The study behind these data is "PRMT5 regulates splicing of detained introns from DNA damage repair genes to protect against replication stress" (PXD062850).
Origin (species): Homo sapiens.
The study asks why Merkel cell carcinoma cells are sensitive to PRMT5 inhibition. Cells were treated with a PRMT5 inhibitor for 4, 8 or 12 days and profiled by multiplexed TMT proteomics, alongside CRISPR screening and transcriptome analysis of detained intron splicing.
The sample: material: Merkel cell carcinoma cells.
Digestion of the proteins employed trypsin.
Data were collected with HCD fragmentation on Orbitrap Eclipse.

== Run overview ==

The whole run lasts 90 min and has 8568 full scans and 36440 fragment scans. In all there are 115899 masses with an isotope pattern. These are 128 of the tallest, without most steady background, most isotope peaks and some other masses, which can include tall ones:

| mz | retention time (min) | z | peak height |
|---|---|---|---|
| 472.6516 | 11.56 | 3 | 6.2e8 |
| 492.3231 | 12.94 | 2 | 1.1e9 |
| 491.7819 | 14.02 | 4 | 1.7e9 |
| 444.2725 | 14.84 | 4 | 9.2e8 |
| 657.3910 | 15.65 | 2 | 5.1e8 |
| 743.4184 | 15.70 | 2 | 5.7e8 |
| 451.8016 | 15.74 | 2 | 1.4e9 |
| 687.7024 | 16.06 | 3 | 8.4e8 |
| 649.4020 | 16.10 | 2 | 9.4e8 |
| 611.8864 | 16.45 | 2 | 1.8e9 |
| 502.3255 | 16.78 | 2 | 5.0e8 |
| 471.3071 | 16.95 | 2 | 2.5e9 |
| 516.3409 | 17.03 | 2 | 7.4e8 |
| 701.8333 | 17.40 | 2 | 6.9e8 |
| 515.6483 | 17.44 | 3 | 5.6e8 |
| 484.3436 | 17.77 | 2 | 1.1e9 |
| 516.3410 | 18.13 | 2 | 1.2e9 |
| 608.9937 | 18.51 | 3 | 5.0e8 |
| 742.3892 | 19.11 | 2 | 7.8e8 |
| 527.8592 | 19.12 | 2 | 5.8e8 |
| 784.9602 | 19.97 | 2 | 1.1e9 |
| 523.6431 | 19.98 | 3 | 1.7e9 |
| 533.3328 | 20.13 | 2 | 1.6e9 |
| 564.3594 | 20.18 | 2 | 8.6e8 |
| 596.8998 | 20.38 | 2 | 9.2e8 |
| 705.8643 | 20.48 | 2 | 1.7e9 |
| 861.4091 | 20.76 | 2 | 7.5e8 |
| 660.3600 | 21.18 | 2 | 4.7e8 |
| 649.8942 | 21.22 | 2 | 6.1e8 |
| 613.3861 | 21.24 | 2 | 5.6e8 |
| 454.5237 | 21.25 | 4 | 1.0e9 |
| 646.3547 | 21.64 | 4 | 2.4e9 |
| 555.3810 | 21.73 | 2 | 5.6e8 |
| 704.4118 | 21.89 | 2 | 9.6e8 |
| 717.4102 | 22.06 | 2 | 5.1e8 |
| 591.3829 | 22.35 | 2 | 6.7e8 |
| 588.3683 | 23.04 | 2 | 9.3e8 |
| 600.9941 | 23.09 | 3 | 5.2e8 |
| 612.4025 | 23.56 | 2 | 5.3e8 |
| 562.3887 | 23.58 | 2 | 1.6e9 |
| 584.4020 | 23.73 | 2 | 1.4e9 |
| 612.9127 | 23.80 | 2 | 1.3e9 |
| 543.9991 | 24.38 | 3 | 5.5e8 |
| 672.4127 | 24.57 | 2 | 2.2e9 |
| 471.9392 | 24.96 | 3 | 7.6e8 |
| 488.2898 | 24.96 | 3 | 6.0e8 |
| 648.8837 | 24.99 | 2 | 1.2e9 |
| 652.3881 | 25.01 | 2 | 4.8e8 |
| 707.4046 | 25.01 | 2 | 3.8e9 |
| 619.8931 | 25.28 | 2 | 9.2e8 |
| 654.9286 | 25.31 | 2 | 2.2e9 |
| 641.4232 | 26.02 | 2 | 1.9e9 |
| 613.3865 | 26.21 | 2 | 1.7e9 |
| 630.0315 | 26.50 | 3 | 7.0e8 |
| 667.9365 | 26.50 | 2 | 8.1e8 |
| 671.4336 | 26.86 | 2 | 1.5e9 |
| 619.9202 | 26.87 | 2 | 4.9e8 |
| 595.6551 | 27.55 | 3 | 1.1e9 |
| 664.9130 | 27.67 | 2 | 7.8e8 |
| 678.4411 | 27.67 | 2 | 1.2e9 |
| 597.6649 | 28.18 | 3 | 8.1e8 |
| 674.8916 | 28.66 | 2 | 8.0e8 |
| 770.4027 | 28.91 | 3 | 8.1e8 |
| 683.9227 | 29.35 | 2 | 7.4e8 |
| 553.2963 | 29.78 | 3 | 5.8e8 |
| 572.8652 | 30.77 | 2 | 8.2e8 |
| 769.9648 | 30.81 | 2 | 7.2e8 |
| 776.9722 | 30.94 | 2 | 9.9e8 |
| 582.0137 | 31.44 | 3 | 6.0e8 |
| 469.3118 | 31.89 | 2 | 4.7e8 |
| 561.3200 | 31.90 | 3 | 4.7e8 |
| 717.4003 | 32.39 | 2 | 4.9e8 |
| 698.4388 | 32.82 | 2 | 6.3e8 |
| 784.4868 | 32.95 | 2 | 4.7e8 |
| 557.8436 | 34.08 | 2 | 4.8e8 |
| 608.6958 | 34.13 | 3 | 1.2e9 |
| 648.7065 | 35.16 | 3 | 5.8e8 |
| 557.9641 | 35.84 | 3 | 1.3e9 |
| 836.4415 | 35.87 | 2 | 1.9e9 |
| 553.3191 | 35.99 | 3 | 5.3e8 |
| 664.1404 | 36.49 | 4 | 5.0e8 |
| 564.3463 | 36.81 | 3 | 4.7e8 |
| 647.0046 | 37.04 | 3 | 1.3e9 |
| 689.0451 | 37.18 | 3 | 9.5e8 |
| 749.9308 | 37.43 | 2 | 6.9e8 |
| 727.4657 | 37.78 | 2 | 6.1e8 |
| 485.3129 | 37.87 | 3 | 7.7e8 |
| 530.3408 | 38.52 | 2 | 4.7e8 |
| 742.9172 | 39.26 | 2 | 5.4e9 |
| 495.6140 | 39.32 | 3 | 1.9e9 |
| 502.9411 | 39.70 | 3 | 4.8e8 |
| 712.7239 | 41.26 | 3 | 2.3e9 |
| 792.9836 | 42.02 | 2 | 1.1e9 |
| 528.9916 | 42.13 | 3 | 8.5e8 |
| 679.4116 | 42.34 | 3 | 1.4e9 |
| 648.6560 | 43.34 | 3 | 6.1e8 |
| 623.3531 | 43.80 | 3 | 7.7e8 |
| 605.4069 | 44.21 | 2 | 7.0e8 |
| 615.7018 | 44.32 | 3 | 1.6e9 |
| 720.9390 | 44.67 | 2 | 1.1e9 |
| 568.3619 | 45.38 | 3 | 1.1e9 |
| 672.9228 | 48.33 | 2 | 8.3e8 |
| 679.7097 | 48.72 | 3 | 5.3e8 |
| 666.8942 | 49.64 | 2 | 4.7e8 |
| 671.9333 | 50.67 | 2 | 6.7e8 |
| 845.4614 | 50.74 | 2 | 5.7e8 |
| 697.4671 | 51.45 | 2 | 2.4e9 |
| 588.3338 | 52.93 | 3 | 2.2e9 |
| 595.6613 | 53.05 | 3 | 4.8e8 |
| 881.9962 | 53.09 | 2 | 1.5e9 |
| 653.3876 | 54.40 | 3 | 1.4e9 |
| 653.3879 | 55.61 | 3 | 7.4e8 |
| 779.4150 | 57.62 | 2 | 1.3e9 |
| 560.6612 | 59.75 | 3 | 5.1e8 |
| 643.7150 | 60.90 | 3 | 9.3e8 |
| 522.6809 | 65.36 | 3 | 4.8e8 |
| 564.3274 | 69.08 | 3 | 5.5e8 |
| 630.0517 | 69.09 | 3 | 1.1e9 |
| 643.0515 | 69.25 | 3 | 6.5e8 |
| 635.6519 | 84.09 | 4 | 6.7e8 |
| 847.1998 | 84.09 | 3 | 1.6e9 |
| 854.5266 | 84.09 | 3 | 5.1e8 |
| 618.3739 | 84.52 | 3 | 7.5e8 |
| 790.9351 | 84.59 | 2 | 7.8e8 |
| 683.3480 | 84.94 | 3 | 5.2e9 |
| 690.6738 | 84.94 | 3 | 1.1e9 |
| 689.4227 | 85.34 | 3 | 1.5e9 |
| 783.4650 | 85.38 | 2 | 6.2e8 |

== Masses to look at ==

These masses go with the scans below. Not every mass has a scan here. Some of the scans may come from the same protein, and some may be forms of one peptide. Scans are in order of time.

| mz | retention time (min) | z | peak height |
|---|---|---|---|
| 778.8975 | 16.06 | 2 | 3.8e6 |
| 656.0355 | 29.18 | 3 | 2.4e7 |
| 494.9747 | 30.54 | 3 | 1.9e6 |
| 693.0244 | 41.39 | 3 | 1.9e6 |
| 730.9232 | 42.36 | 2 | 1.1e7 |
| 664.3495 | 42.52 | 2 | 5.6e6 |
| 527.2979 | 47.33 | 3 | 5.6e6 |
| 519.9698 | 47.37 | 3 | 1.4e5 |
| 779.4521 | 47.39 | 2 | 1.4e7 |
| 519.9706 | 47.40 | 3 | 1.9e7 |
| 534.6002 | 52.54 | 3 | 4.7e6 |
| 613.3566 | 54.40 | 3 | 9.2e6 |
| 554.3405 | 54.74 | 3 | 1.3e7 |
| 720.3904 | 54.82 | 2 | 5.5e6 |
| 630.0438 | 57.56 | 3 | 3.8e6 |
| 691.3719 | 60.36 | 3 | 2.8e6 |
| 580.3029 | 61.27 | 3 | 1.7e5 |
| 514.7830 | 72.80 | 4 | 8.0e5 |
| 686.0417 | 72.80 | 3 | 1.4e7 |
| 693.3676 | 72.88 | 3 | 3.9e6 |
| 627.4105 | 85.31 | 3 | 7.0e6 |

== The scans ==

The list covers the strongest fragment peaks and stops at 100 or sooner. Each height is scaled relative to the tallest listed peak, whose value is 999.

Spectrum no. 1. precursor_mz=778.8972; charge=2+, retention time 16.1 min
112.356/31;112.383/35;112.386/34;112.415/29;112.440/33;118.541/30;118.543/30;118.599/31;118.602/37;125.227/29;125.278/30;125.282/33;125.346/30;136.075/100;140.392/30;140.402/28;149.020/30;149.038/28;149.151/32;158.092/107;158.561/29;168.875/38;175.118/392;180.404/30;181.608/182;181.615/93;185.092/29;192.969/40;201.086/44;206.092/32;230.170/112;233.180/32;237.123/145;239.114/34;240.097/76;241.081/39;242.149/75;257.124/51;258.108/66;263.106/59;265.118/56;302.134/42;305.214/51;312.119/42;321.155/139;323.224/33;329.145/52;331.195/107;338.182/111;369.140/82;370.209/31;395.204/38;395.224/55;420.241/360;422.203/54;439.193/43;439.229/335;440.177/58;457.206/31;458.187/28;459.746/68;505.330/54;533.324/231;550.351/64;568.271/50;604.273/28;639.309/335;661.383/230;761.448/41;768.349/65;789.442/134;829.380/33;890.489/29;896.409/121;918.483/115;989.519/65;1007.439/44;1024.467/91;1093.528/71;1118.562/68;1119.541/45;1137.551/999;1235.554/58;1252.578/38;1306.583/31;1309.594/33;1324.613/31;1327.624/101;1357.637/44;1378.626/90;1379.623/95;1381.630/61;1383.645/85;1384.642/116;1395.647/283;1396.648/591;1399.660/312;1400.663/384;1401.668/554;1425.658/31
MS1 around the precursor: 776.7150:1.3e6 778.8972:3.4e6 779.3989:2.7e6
Candidate peptides:
  [+304.2071]-DLQQEAETYR 0.99
Annotated peaks: 136.075: imm Y, 158.092: y1-NH3, 175.118: y1, 201.086: internal EA, 237.123: internal TY-CO, 240.097: internal QE-H2O, 242.149: internal LQ, 257.124: internal QQ, 258.108: internal QE, 265.118: internal TY, 302.134: internal AET, 305.214: cleaved tag, 321.155: y2-NH3, 329.145: internal QEA, 338.182: y2, 370.209: internal LQQ, 420.241: b1, 422.203: y3-NH3, 439.229: y3, 457.206: internal QQEA, 458.187: internal QEAE, 505.330: a2, 533.324: b2, 568.271: y4, 639.309: y5, 661.383: b3, 761.448: a4, 768.349: y6, 789.442: b4, 890.489: a5, 896.409: y7, 918.483: b5, 989.519: b6, 1007.439: y8-NH3, 1024.467: y8, 1118.562: b7, 1119.541: y9-H2O, 1137.551: y9

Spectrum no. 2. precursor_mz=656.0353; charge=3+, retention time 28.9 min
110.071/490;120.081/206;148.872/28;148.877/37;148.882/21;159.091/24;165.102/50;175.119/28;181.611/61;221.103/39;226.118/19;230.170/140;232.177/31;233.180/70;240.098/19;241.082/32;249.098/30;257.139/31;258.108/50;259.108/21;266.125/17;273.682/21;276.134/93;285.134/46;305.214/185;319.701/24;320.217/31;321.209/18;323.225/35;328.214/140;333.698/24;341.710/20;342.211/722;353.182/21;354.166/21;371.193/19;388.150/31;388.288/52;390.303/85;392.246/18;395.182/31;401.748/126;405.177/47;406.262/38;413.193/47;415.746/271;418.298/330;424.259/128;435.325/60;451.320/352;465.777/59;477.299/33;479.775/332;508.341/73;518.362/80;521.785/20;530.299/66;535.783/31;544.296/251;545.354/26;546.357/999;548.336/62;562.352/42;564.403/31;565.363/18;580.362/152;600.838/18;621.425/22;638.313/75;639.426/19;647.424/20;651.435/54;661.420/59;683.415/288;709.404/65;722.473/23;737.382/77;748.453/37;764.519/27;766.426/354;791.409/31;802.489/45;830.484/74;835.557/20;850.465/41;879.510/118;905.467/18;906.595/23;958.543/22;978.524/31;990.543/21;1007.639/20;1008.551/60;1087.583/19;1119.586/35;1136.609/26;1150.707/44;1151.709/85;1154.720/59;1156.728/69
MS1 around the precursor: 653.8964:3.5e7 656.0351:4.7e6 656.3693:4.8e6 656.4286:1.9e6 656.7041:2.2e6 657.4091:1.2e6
Candidate peptides:
  [+304.2071]-LQHFQELGEEK[+304.2071] 0.99
Annotated peaks: 110.071: imm H, 120.081: imm F, 240.098: internal QE-H2O, 257.139: internal HF-CO, 258.108: internal QE, 266.125: internal QH, 276.134: internal FQ, 285.134: internal HF, 305.214: cleaved tag, 333.698: b3-NH3(2+), 342.211: b3(2+), 353.182: internal QEL-H2O, 371.193: internal QEL, 390.303: a1, 405.177: internal FQE, 413.193: internal QHF, 415.746: b4(2+), 418.298: b1, 451.320: y1, 479.775: b5(2+), 518.362: a2, 535.783: b6-NH3(2+), 544.296: b6(2+), 546.357: b2, 562.352: y2-H2O, 580.362: y2, 600.838: b7(2+), 683.415: b3, 709.404: y3, 766.426: y4, 802.489: a4, 830.484: b4, 879.510: y5, 958.543: b5, 990.543: y6-H2O, 1008.551: y6, 1087.583: b6, 1119.586: y7-NH3, 1136.609: y7
Another precursor seems to contribute: [+304.2071]-TAALSLK[+304.2071] (2+), giving 477.299: b2, 548.336: b3, 564.403: y2, 651.435: y3, 661.420: b4, 748.453: b5, 764.519: y4, 835.557: y5, 906.595: y6

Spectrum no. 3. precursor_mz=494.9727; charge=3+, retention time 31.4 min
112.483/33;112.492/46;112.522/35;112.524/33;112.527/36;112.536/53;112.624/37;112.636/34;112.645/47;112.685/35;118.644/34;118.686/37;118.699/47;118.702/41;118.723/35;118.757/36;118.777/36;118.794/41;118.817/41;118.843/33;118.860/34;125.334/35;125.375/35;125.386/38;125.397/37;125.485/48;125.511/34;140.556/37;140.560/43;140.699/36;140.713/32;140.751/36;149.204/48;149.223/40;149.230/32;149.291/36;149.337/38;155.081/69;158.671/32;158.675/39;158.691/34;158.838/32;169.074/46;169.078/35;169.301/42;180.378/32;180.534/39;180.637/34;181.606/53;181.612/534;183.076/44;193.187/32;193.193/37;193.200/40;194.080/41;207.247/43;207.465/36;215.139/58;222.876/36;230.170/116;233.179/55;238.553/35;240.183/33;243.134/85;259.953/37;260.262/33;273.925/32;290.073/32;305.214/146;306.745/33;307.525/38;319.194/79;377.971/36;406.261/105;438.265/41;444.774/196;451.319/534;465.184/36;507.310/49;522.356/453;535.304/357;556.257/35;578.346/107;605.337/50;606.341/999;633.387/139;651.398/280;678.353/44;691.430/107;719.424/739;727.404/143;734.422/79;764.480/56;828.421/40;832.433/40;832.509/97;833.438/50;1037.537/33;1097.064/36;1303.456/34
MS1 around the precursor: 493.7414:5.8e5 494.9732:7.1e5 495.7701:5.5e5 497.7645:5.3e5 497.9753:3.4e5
Candidate peptides:
  [+304.2071]-TEALLEAK[+304.2071] 0.99
Annotated peaks: 215.139: internal LE-CO, 243.134: internal LE, 305.214: cleaved tag, 406.261: b1, 451.319: y1, 507.310: a2, 522.356: y2, 535.304: b2, 578.346: a3, 606.341: b3, 633.387: y3-H2O, 651.398: y3, 691.430: a4, 719.424: b4, 764.480: y4, 832.509: b5

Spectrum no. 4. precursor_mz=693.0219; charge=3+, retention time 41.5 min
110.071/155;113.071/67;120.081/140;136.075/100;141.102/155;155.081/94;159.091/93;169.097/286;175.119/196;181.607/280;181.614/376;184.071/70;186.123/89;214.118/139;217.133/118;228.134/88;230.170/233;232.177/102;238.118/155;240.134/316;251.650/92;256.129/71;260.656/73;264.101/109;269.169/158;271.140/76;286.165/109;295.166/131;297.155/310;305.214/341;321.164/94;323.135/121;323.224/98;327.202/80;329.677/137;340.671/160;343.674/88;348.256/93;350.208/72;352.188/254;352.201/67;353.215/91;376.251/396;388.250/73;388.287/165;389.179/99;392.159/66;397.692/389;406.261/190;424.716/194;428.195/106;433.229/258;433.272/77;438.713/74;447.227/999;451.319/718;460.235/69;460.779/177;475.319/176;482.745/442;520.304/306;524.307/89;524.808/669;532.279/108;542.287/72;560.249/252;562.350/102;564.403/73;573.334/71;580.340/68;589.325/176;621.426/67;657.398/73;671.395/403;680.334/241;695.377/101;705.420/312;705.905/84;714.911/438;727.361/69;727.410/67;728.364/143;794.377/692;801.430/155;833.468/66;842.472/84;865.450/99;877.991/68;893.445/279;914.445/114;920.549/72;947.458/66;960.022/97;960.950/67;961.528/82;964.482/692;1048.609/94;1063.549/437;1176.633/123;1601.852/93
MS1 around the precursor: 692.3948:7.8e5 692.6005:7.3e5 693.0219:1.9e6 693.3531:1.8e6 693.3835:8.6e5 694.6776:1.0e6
Candidate peptides:
  [+304.2071]-TNC[+57.0215]NVAVINVGAPAAGMN 0.99
Annotated peaks: 264.101: y2, 305.214: cleaved tag, 392.159: y4, 406.261: b1, 520.304: b2, 560.249: y6, 680.334: b3, 794.377: b4, 865.450: a5, 893.445: b5, 947.458: b6-NH3, 964.482: b6, 1063.549: b7, 1176.633: b8

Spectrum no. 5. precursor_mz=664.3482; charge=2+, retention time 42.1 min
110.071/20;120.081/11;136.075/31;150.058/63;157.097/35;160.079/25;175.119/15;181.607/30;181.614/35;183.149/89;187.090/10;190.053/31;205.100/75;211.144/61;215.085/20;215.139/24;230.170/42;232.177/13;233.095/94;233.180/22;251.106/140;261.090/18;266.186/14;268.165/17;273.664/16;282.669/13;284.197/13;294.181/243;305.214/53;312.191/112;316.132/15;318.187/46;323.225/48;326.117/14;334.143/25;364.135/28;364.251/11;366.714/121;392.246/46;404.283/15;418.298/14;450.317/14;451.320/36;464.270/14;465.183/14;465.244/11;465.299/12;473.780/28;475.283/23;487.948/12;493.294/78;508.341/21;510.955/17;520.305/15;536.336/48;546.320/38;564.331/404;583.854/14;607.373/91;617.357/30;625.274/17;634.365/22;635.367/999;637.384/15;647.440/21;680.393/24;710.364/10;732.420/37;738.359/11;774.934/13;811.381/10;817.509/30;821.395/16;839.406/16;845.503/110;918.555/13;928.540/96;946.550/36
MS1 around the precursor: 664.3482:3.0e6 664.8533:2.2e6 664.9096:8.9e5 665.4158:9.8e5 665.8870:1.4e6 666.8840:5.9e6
Candidate peptides:
  [+304.2071]-STAAPLTMTM 0.99
Annotated peaks: 150.058: y1, 183.149: internal PL-CO, 211.144: internal PL, 215.139: internal LT, 233.095: y2-H2O, 251.106: y2, 294.181: internal PLT-H2O, 305.214: cleaved tag, 312.191: internal PLT, 316.132: internal TMT-H2O, 334.143: internal TMT, 364.135: y3-H2O, 364.251: a1, 392.246: b1, 465.183: y4-H2O, 465.299: a2, 475.283: b2-H2O, 493.294: b2, 536.336: a3, 546.320: b3-H2O, 564.331: b3, 607.373: a4, 617.357: b4-H2O, 635.367: b4, 732.420: b5, 817.509: a6, 845.503: b6, 918.555: a7, 928.540: b7-H2O, 946.550: b7

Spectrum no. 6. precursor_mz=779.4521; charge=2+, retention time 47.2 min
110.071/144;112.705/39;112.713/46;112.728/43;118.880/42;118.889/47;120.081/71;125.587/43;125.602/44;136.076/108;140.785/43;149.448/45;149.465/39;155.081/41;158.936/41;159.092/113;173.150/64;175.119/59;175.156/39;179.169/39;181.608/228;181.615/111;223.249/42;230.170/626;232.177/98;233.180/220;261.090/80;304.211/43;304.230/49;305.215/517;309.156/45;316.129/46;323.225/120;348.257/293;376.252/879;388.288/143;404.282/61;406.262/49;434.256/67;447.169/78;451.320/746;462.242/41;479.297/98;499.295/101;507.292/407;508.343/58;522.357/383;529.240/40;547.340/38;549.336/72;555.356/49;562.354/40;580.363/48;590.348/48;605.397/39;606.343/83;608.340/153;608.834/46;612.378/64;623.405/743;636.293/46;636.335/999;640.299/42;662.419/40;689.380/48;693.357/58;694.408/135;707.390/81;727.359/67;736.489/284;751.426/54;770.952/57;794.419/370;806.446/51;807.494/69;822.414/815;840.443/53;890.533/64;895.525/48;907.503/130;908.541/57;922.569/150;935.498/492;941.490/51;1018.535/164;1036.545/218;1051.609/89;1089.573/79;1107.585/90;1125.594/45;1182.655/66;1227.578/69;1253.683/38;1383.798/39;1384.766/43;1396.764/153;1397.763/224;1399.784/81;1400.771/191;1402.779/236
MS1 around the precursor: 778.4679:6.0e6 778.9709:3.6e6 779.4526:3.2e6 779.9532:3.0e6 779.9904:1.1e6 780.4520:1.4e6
Candidate peptides:
  [+304.2071]-AMEWITAK[+304.2071] 0.99
Annotated peaks: 159.092: imm W, 261.090: internal ME, 305.215: cleaved tag, 316.129: internal EW, 348.257: a1, 376.252: b1, 447.169: internal MEW, 451.320: y1, 479.297: a2, 507.292: b2, 522.357: y2, 605.397: y3-H2O, 608.340: a3, 623.405: y3, 636.335: b3, 736.489: y4, 794.419: a4, 822.414: b4, 907.503: a5, 922.569: y5, 935.498: b5, 1018.535: b6-H2O, 1036.545: b6, 1051.609: y6, 1089.573: b7-H2O, 1107.585: b7, 1182.655: y7

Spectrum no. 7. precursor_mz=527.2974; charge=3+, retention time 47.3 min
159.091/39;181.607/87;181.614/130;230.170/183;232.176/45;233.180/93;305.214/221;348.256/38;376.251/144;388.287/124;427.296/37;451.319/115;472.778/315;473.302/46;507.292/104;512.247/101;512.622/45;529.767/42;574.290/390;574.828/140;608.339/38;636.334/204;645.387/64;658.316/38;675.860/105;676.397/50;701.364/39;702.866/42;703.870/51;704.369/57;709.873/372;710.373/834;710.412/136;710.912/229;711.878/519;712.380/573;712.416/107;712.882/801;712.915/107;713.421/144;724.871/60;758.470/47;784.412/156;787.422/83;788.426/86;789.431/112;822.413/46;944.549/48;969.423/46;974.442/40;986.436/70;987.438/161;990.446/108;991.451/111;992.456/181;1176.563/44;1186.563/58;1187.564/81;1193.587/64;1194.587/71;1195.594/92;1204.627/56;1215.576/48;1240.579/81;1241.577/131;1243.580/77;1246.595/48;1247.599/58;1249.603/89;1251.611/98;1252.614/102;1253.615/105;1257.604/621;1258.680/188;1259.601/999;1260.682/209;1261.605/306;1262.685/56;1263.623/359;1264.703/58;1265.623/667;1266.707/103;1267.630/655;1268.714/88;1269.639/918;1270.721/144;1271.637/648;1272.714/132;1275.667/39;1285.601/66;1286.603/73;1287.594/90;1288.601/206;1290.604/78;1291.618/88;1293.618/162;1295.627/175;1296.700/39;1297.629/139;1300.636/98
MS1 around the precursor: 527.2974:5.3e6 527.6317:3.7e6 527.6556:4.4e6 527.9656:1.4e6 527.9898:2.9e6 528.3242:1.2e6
Candidate peptides: no peptide assigned

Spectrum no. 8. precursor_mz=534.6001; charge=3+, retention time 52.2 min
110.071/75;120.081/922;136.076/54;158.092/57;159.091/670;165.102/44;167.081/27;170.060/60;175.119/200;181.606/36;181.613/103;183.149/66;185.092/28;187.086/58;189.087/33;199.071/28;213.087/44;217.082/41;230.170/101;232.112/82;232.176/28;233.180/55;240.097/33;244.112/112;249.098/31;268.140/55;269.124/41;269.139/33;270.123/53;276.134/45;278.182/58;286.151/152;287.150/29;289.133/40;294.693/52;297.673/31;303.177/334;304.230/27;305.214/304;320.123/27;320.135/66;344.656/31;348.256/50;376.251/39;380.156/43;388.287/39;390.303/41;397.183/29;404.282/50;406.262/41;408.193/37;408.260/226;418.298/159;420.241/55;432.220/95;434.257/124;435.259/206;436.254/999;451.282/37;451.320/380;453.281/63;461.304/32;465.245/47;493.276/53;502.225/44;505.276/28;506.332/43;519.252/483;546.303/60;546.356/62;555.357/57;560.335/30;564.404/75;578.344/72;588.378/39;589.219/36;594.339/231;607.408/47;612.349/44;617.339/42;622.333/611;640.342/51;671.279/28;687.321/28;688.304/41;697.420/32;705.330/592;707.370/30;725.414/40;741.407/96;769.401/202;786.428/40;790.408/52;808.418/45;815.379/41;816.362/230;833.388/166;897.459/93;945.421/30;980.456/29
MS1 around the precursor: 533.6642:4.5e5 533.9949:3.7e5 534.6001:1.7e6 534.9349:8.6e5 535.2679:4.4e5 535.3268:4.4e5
Candidate peptides:
  [+304.2071]-MWFQWSEQR 0.99
Annotated peaks: 120.081: imm F, 158.092: y1-NH3, 159.091: imm W, 175.119: y1, 189.087: internal SE-CO, 199.071: internal SE-H2O, 217.082: internal SE, 276.134: internal FQ, 286.151: y2-NH3, 303.177: y2, 305.214: cleaved tag, 344.656: y5-NH3(2+), 408.193: y6-H2O(2+), 408.260: a1, 432.220: y3, 436.254: b1, 502.225: y4-NH3, 519.252: y4, 594.339: a2, 622.333: b2, 687.321: y5-H2O, 688.304: y5-NH3, 705.330: y5, 741.407: a3, 769.401: b3, 815.379: y6-H2O, 816.362: y6-NH3, 833.388: y6, 897.459: b4, 980.456: y7

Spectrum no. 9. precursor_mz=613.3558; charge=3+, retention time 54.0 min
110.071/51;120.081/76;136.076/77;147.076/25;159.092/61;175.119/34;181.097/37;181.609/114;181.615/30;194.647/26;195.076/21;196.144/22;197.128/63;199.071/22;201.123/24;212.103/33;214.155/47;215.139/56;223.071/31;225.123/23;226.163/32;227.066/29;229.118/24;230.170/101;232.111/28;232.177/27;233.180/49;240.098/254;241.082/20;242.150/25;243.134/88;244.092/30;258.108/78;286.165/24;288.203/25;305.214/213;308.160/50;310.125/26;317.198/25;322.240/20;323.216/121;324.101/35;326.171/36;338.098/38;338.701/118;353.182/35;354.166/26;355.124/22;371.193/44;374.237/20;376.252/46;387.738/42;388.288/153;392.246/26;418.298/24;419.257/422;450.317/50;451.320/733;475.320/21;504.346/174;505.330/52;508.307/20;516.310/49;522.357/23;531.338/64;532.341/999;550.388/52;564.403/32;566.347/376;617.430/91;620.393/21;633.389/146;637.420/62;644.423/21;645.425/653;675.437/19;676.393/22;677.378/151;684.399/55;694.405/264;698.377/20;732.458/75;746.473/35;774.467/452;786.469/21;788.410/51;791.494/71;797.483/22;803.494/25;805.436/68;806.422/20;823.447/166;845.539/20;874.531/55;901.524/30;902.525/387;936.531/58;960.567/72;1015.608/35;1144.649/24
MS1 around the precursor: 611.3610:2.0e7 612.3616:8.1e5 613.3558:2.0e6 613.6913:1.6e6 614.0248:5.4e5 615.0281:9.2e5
Candidate peptides:
  [+304.2071]-NLIEQLEQDK[+304.2071] 0.99
Annotated peaks: 214.155: internal QL-CO, 215.139: internal IE-CO, 225.123: internal IE-H2O, 226.163: y1(2+), 240.098: internal EQ-H2O, 242.150: internal QL, 243.134: internal IE, 244.092: internal QD, 258.108: internal EQ, 305.214: cleaved tag, 338.701: y3-H2O(2+), 353.182: internal IEQ-H2O, 371.193: internal IEQ, 419.257: b1, 451.320: y1, 504.346: a2, 532.341: b2, 566.347: y2, 617.430: a3, 645.425: b3, 676.393: y3-H2O, 677.378: y3-NH3, 694.405: y3, 746.473: a4, 774.467: b4, 805.436: y4-H2O, 806.422: y4-NH3, 823.447: y4, 874.531: a5, 902.525: b5, 936.531: y5, 1015.608: b6, 1144.649: b7

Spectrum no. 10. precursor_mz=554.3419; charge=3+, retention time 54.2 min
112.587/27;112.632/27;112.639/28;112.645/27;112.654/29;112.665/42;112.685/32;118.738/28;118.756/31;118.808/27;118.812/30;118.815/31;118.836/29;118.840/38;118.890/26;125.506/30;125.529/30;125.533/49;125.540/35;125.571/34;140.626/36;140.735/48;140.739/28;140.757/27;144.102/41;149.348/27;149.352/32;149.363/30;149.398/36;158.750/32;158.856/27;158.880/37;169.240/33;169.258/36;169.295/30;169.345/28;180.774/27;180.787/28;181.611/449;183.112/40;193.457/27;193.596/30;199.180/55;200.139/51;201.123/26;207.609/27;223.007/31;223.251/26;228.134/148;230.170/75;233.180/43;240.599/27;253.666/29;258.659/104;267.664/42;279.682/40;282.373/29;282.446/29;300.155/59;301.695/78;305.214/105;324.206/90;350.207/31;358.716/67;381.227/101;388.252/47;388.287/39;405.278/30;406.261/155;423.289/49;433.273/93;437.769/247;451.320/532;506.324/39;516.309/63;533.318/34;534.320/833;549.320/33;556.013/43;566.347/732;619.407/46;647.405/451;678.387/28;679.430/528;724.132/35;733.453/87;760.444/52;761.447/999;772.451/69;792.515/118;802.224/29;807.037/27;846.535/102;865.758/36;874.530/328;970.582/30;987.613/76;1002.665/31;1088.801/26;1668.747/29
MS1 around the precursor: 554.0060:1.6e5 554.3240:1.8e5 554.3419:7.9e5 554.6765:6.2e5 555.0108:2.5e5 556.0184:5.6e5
Candidate peptides:
  [+304.2071]-QTLNIAQHK[+304.2071] 0.90
Annotated peaks: 305.214: cleaved tag, 350.207: y3-NH3(2+), 405.278: a1, 433.273: b1, 451.320: y1, 506.324: a2, 516.309: b2-H2O, 534.320: b2, 619.407: a3, 647.405: b3, 733.453: a4, 761.447: b4, 846.535: a5, 874.530: b5

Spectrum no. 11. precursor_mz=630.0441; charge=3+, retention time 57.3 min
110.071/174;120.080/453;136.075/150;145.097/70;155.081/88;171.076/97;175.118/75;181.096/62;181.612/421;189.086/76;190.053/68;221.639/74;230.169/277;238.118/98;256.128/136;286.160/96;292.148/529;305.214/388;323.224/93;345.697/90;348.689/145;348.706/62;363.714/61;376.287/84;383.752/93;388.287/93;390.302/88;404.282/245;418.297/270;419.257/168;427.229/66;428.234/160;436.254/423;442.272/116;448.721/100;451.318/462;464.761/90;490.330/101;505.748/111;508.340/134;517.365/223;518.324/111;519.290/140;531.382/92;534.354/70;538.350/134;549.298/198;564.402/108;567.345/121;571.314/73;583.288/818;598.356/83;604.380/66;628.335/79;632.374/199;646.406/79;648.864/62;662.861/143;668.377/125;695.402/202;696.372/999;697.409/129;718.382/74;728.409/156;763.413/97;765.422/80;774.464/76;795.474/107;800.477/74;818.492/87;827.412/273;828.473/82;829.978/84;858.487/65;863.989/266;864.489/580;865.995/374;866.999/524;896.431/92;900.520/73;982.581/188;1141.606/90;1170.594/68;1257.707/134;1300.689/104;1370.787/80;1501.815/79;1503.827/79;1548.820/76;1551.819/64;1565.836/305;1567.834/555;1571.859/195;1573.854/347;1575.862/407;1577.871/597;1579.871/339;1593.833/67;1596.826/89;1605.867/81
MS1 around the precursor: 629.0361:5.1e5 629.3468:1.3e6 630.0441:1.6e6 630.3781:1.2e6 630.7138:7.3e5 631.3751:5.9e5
Candidate peptides:
  [+304.2071]-NVIFQPVAELK[+304.2071], carrying a sodium ion in place of a proton (+21.982 Da) at an undetermined site 0.40
Annotated peaks: 120.080: imm F, 305.214: cleaved tag, 419.257: b1, 451.318: y1, 490.330: a2, 518.324: b2, 564.402: y2, 697.409: y3-H2O, 982.581: y6, 1257.707: y8, 1370.787: y9

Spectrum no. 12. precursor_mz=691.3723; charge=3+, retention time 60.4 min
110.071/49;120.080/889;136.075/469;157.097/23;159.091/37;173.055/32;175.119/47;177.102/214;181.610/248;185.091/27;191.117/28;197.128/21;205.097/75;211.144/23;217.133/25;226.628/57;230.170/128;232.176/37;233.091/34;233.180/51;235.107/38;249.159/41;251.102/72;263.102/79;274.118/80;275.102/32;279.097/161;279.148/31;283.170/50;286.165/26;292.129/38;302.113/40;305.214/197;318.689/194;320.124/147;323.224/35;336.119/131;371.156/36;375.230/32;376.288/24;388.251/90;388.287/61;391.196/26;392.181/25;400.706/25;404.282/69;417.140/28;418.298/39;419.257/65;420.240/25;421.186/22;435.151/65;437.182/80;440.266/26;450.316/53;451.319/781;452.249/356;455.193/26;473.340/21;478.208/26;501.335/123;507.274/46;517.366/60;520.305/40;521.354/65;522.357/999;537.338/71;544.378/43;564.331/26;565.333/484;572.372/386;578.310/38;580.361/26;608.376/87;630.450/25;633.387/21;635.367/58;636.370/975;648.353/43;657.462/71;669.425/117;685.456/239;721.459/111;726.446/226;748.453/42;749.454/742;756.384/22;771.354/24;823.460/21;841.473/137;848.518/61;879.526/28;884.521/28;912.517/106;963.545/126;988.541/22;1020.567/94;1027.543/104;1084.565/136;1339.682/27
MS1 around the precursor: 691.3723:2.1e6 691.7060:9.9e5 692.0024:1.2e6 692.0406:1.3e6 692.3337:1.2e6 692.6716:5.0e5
Candidate peptides:
  [+304.2071]-M[+15.9949]LAIYDGFDGFAK[+304.2071] 0.99
Annotated peaks: 120.080: imm F, 136.075: imm Y, 173.055: internal DG, 177.102: internal GF-CO, 205.097: internal GF, 235.107: internal FD-CO, 251.102: internal YD-CO, 263.102: internal FD, 279.097: internal YD, 305.214: cleaved tag, 320.124: internal DGF, 336.119: internal YDG, 392.181: internal IYD, 435.151: internal DGFD, 451.319: y1, 452.249: b1, 501.335: b2-CH4SO, 522.357: y2, 537.338: a2, 565.333: b2, 572.372: b3-CH4SO, 608.376: a3, 636.370: b3, 669.425: y3, 685.456: b4-CH4SO, 721.459: a4, 726.446: y4, 749.454: b4, 823.460: y5-H2O, 841.473: y5, 848.518: b5-CH4SO, 884.521: a5, 912.517: b5, 963.545: b6-CH4SO, 988.541: y6, 1020.567: b7-CH4SO, 1027.543: b6, 1084.565: b7, 1339.682: b10-CH4SO

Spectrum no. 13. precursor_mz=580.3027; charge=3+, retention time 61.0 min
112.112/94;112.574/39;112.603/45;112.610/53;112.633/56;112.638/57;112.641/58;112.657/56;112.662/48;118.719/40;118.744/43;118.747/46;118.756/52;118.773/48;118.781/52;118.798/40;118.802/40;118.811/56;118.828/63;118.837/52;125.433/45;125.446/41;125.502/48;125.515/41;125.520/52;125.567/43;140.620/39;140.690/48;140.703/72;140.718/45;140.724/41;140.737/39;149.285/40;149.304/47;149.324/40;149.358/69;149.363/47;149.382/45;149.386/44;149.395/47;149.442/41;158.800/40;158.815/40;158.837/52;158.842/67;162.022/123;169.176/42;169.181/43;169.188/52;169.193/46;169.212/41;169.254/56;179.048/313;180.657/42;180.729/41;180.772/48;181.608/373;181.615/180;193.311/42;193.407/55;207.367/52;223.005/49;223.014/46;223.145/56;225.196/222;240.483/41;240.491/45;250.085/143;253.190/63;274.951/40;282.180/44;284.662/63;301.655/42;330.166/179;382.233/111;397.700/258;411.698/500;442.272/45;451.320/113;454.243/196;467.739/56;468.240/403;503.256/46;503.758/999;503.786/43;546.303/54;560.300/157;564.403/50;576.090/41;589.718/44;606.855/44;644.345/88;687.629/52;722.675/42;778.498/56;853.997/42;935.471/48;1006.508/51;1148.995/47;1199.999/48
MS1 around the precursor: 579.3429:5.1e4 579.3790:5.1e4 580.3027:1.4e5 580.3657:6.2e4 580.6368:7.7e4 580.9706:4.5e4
Candidate peptides:
  [+304.2071]-HC[+57.0215]GYLALVSALAC[+57.0215] 0.99
Annotated peaks: 179.048: y1, 250.085: y2, 301.655: b2(2+), 330.166: b3(2+), 411.698: b4(2+), 442.272: b1, 468.240: b5(2+), 503.758: b6(2+), 560.300: b7(2+), 644.345: b9-H2O(2+), 935.471: b5, 1006.508: b6

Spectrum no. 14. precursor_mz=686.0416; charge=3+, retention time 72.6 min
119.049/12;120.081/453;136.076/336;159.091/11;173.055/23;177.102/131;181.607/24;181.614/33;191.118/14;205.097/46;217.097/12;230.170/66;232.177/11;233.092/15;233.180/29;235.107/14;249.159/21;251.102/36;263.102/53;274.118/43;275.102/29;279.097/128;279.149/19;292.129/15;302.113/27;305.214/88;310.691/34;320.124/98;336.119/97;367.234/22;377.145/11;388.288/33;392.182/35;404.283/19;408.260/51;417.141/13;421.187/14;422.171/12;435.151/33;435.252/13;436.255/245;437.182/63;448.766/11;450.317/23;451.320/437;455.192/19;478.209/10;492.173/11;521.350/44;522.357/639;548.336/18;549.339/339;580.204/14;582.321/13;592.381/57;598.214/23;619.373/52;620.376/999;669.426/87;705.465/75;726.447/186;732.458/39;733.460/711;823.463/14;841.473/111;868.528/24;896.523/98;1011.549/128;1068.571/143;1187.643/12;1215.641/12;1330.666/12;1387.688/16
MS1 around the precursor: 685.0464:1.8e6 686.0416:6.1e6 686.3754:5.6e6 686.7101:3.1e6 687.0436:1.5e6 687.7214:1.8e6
Relative to scan 12, the neutral mass is about 15.99 Da lighter. Shared peaks include scan 12's y1, y2, y3, y4 and y5. Moved by the same mass: that scan's b1 to 436.255, b2 to 549.339, b3 to 620.376, b4 to 733.460, b5 to 896.523.
Candidate peptides:
  [+304.2071]-MLAIYDGFDGFAK[+304.2071] 0.99
Annotated peaks: 120.081: imm F, 136.076: imm Y, 173.055: internal DG, 177.102: internal GF-CO, 205.097: internal GF, 235.107: internal FD-CO, 251.102: internal YD-CO, 263.102: internal FD, 279.097: internal YD, 305.214: cleaved tag, 320.124: internal DGF, 336.119: internal YDG, 377.145: internal GFDG, 392.182: internal IYD, 408.260: a1, 435.151: internal DGFD, 436.255: b1, 451.320: y1, 522.357: y2, 549.339: b2, 592.381: a3, 620.376: b3, 669.426: y3, 705.465: a4, 726.447: y4, 733.460: b4, 823.463: y5-H2O, 841.473: y5, 868.528: a5, 896.523: b5, 1011.549: b6, 1068.571: b7, 1187.643: a8, 1215.641: b8, 1330.666: b9, 1387.688: b10

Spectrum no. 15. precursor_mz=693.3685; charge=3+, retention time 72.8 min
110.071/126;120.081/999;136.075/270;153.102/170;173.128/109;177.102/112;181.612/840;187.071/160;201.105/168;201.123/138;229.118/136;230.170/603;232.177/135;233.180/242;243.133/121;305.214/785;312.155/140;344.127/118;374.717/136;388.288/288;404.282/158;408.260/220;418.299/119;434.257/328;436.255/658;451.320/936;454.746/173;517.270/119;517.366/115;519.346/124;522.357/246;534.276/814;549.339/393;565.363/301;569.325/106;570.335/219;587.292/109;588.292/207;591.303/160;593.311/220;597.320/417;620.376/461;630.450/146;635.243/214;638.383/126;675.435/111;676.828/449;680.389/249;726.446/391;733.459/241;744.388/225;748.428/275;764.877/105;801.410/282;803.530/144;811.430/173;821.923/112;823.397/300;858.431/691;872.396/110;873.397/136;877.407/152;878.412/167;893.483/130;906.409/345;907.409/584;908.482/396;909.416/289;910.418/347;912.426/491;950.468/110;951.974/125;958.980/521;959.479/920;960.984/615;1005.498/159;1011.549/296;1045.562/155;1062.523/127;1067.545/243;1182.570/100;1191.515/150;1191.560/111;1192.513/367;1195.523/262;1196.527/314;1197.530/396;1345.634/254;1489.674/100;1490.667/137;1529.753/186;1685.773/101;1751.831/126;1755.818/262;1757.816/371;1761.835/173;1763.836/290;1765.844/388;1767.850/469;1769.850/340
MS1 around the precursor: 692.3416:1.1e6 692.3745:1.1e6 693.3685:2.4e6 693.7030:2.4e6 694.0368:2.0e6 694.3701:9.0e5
Compared with scan 14, this peptide measures about 21.98 Da heavier. Shared peaks include scan 14's b1, b2, b3, b4, b6, y1, y2 and y4.
Candidate peptides:
  [+304.2071]-MLAIYDGFDGFAK[+304.2071] with a sodium ion in place of a proton (+21.982 Da) (unlocalised) 0.90
Annotated peaks: 120.081: imm F, 136.075: imm Y, 305.214: cleaved tag, 408.260: a1, 436.255: b1, 451.320: y1, 522.357: y2, 534.276: y7(2+), 549.339: b2, 620.376: b3, 726.446: y4, 733.459: b4, 821.923: y12(2+), 1011.549: b6, 1067.545: y7, 1182.570: y8, 1345.634: y9, 1529.753: y11

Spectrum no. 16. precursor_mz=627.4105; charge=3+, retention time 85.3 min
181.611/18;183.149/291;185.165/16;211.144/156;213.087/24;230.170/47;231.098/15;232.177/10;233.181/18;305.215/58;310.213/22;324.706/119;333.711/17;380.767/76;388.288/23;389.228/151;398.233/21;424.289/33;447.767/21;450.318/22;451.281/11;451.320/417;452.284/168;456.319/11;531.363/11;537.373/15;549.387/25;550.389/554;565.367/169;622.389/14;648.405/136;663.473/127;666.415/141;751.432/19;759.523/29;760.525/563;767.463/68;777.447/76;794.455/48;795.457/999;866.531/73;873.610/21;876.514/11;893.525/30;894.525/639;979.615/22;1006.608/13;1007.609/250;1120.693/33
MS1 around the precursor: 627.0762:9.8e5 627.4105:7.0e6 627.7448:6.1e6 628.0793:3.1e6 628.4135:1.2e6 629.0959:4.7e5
Candidate peptides:
  [+304.2071]-FLTEVLLPIVK[+304.2071] 0.99
Annotated peaks: 183.149: internal LP-CO, 211.144: internal LP, 213.087: internal TE-H2O, 231.098: internal TE, 305.215: cleaved tag, 310.213: internal PIV, 380.767: y4(2+), 424.289: a1, 451.320: y1, 452.284: b1, 537.373: a2, 550.389: y2, 565.367: b2, 648.405: b3-H2O, 663.473: y3, 666.415: b3, 760.525: y4, 767.463: a4, 777.447: b4-H2O, 795.457: b4, 866.531: a5, 873.610: y5, 876.514: b5-H2O, 894.525: b5, 979.615: a6, 1007.609: b6, 1120.693: b7

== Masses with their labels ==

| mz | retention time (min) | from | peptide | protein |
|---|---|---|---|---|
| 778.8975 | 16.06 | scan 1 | [+304.2071]-DLQQEAETYR | GOLGA4 |
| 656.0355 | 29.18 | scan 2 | [+304.2071]-LQHFQELGEEK[+304.2071] | GOLGA4 |
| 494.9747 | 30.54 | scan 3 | [+304.2071]-TEALLEAK[+304.2071] | GOLGA4 |
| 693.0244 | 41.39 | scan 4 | [+304.2071]-TNC[+57.0215]NVAVINVGAPAAGMN | PFKP |
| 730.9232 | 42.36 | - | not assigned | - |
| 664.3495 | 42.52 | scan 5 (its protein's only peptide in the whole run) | [+304.2071]-STAAPLTMTM | POFUT1 (rests on one peptide) |
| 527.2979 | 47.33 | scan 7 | not assigned | - |
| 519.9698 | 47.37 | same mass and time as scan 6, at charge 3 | [+304.2071]-AMEWITAK[+304.2071] | PFKP |
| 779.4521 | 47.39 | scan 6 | [+304.2071]-AMEWITAK[+304.2071] | PFKP |
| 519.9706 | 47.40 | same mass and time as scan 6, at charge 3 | [+304.2071]-AMEWITAK[+304.2071] | PFKP |
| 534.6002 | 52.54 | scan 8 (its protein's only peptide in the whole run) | [+304.2071]-MWFQWSEQR | SURF4 (rests on one peptide) |
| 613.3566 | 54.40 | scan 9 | [+304.2071]-NLIEQLEQDK[+304.2071] | GOLGA4 |
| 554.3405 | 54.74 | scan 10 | [+304.2071]-QTLNIAQHK[+304.2071] | MED23 (or a close relative) |
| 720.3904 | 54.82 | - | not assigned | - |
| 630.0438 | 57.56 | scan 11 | [+304.2071]-NVIFQPVAELK[+304.2071] plus a sodium ion in place of a proton (+21.982 Da), site not determined (only a guess) | PFKP, if the peptide is right |
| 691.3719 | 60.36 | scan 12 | [+304.2071]-M[+15.9949]LAIYDGFDGFAK[+304.2071] | PFKP |
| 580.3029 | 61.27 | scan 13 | [+304.2071]-HC[+57.0215]GYLALVSALAC[+57.0215] | PFKP |
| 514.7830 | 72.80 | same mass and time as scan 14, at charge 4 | [+304.2071]-MLAIYDGFDGFAK[+304.2071] | PFKP |
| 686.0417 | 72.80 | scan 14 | [+304.2071]-MLAIYDGFDGFAK[+304.2071] | PFKP |
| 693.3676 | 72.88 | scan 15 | [+304.2071]-MLAIYDGFDGFAK[+304.2071] and a sodium ion in place of a proton (+21.982 Da), position not fixed by the fragments | PFKP |
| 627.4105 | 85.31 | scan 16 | [+304.2071]-FLTEVLLPIVK[+304.2071] | MED23 (or a close relative) |

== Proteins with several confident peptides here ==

- Scans 1, 2, 3 and 9: 4 peptides of Golgin subfamily A member 4 (GOLGA4, Q13439). These scans cover residues 353-362, 557-566, 1224-1231 and 1566-1576 of its 2230 residues.
- Scans 4, 6, 12, 13, 14 and 15: 4 peptides of ATP-dependent 6-phosphofructokinase, platelet type (PFKP, Q01813). These scans cover residues 220-232, 409-426, 443-455 and 693-700 of its 784 residues. Scan 11 may belong here too.
- Scans 10 and 16: 2 peptides of Isoform 3 of Mediator of RNA polymerase II transcription subunit 23 (MED23, Q9ULK4-3). These scans cover residues 292-300 and 1236-1246 of its 1365 residues. Each could also come from a close relative.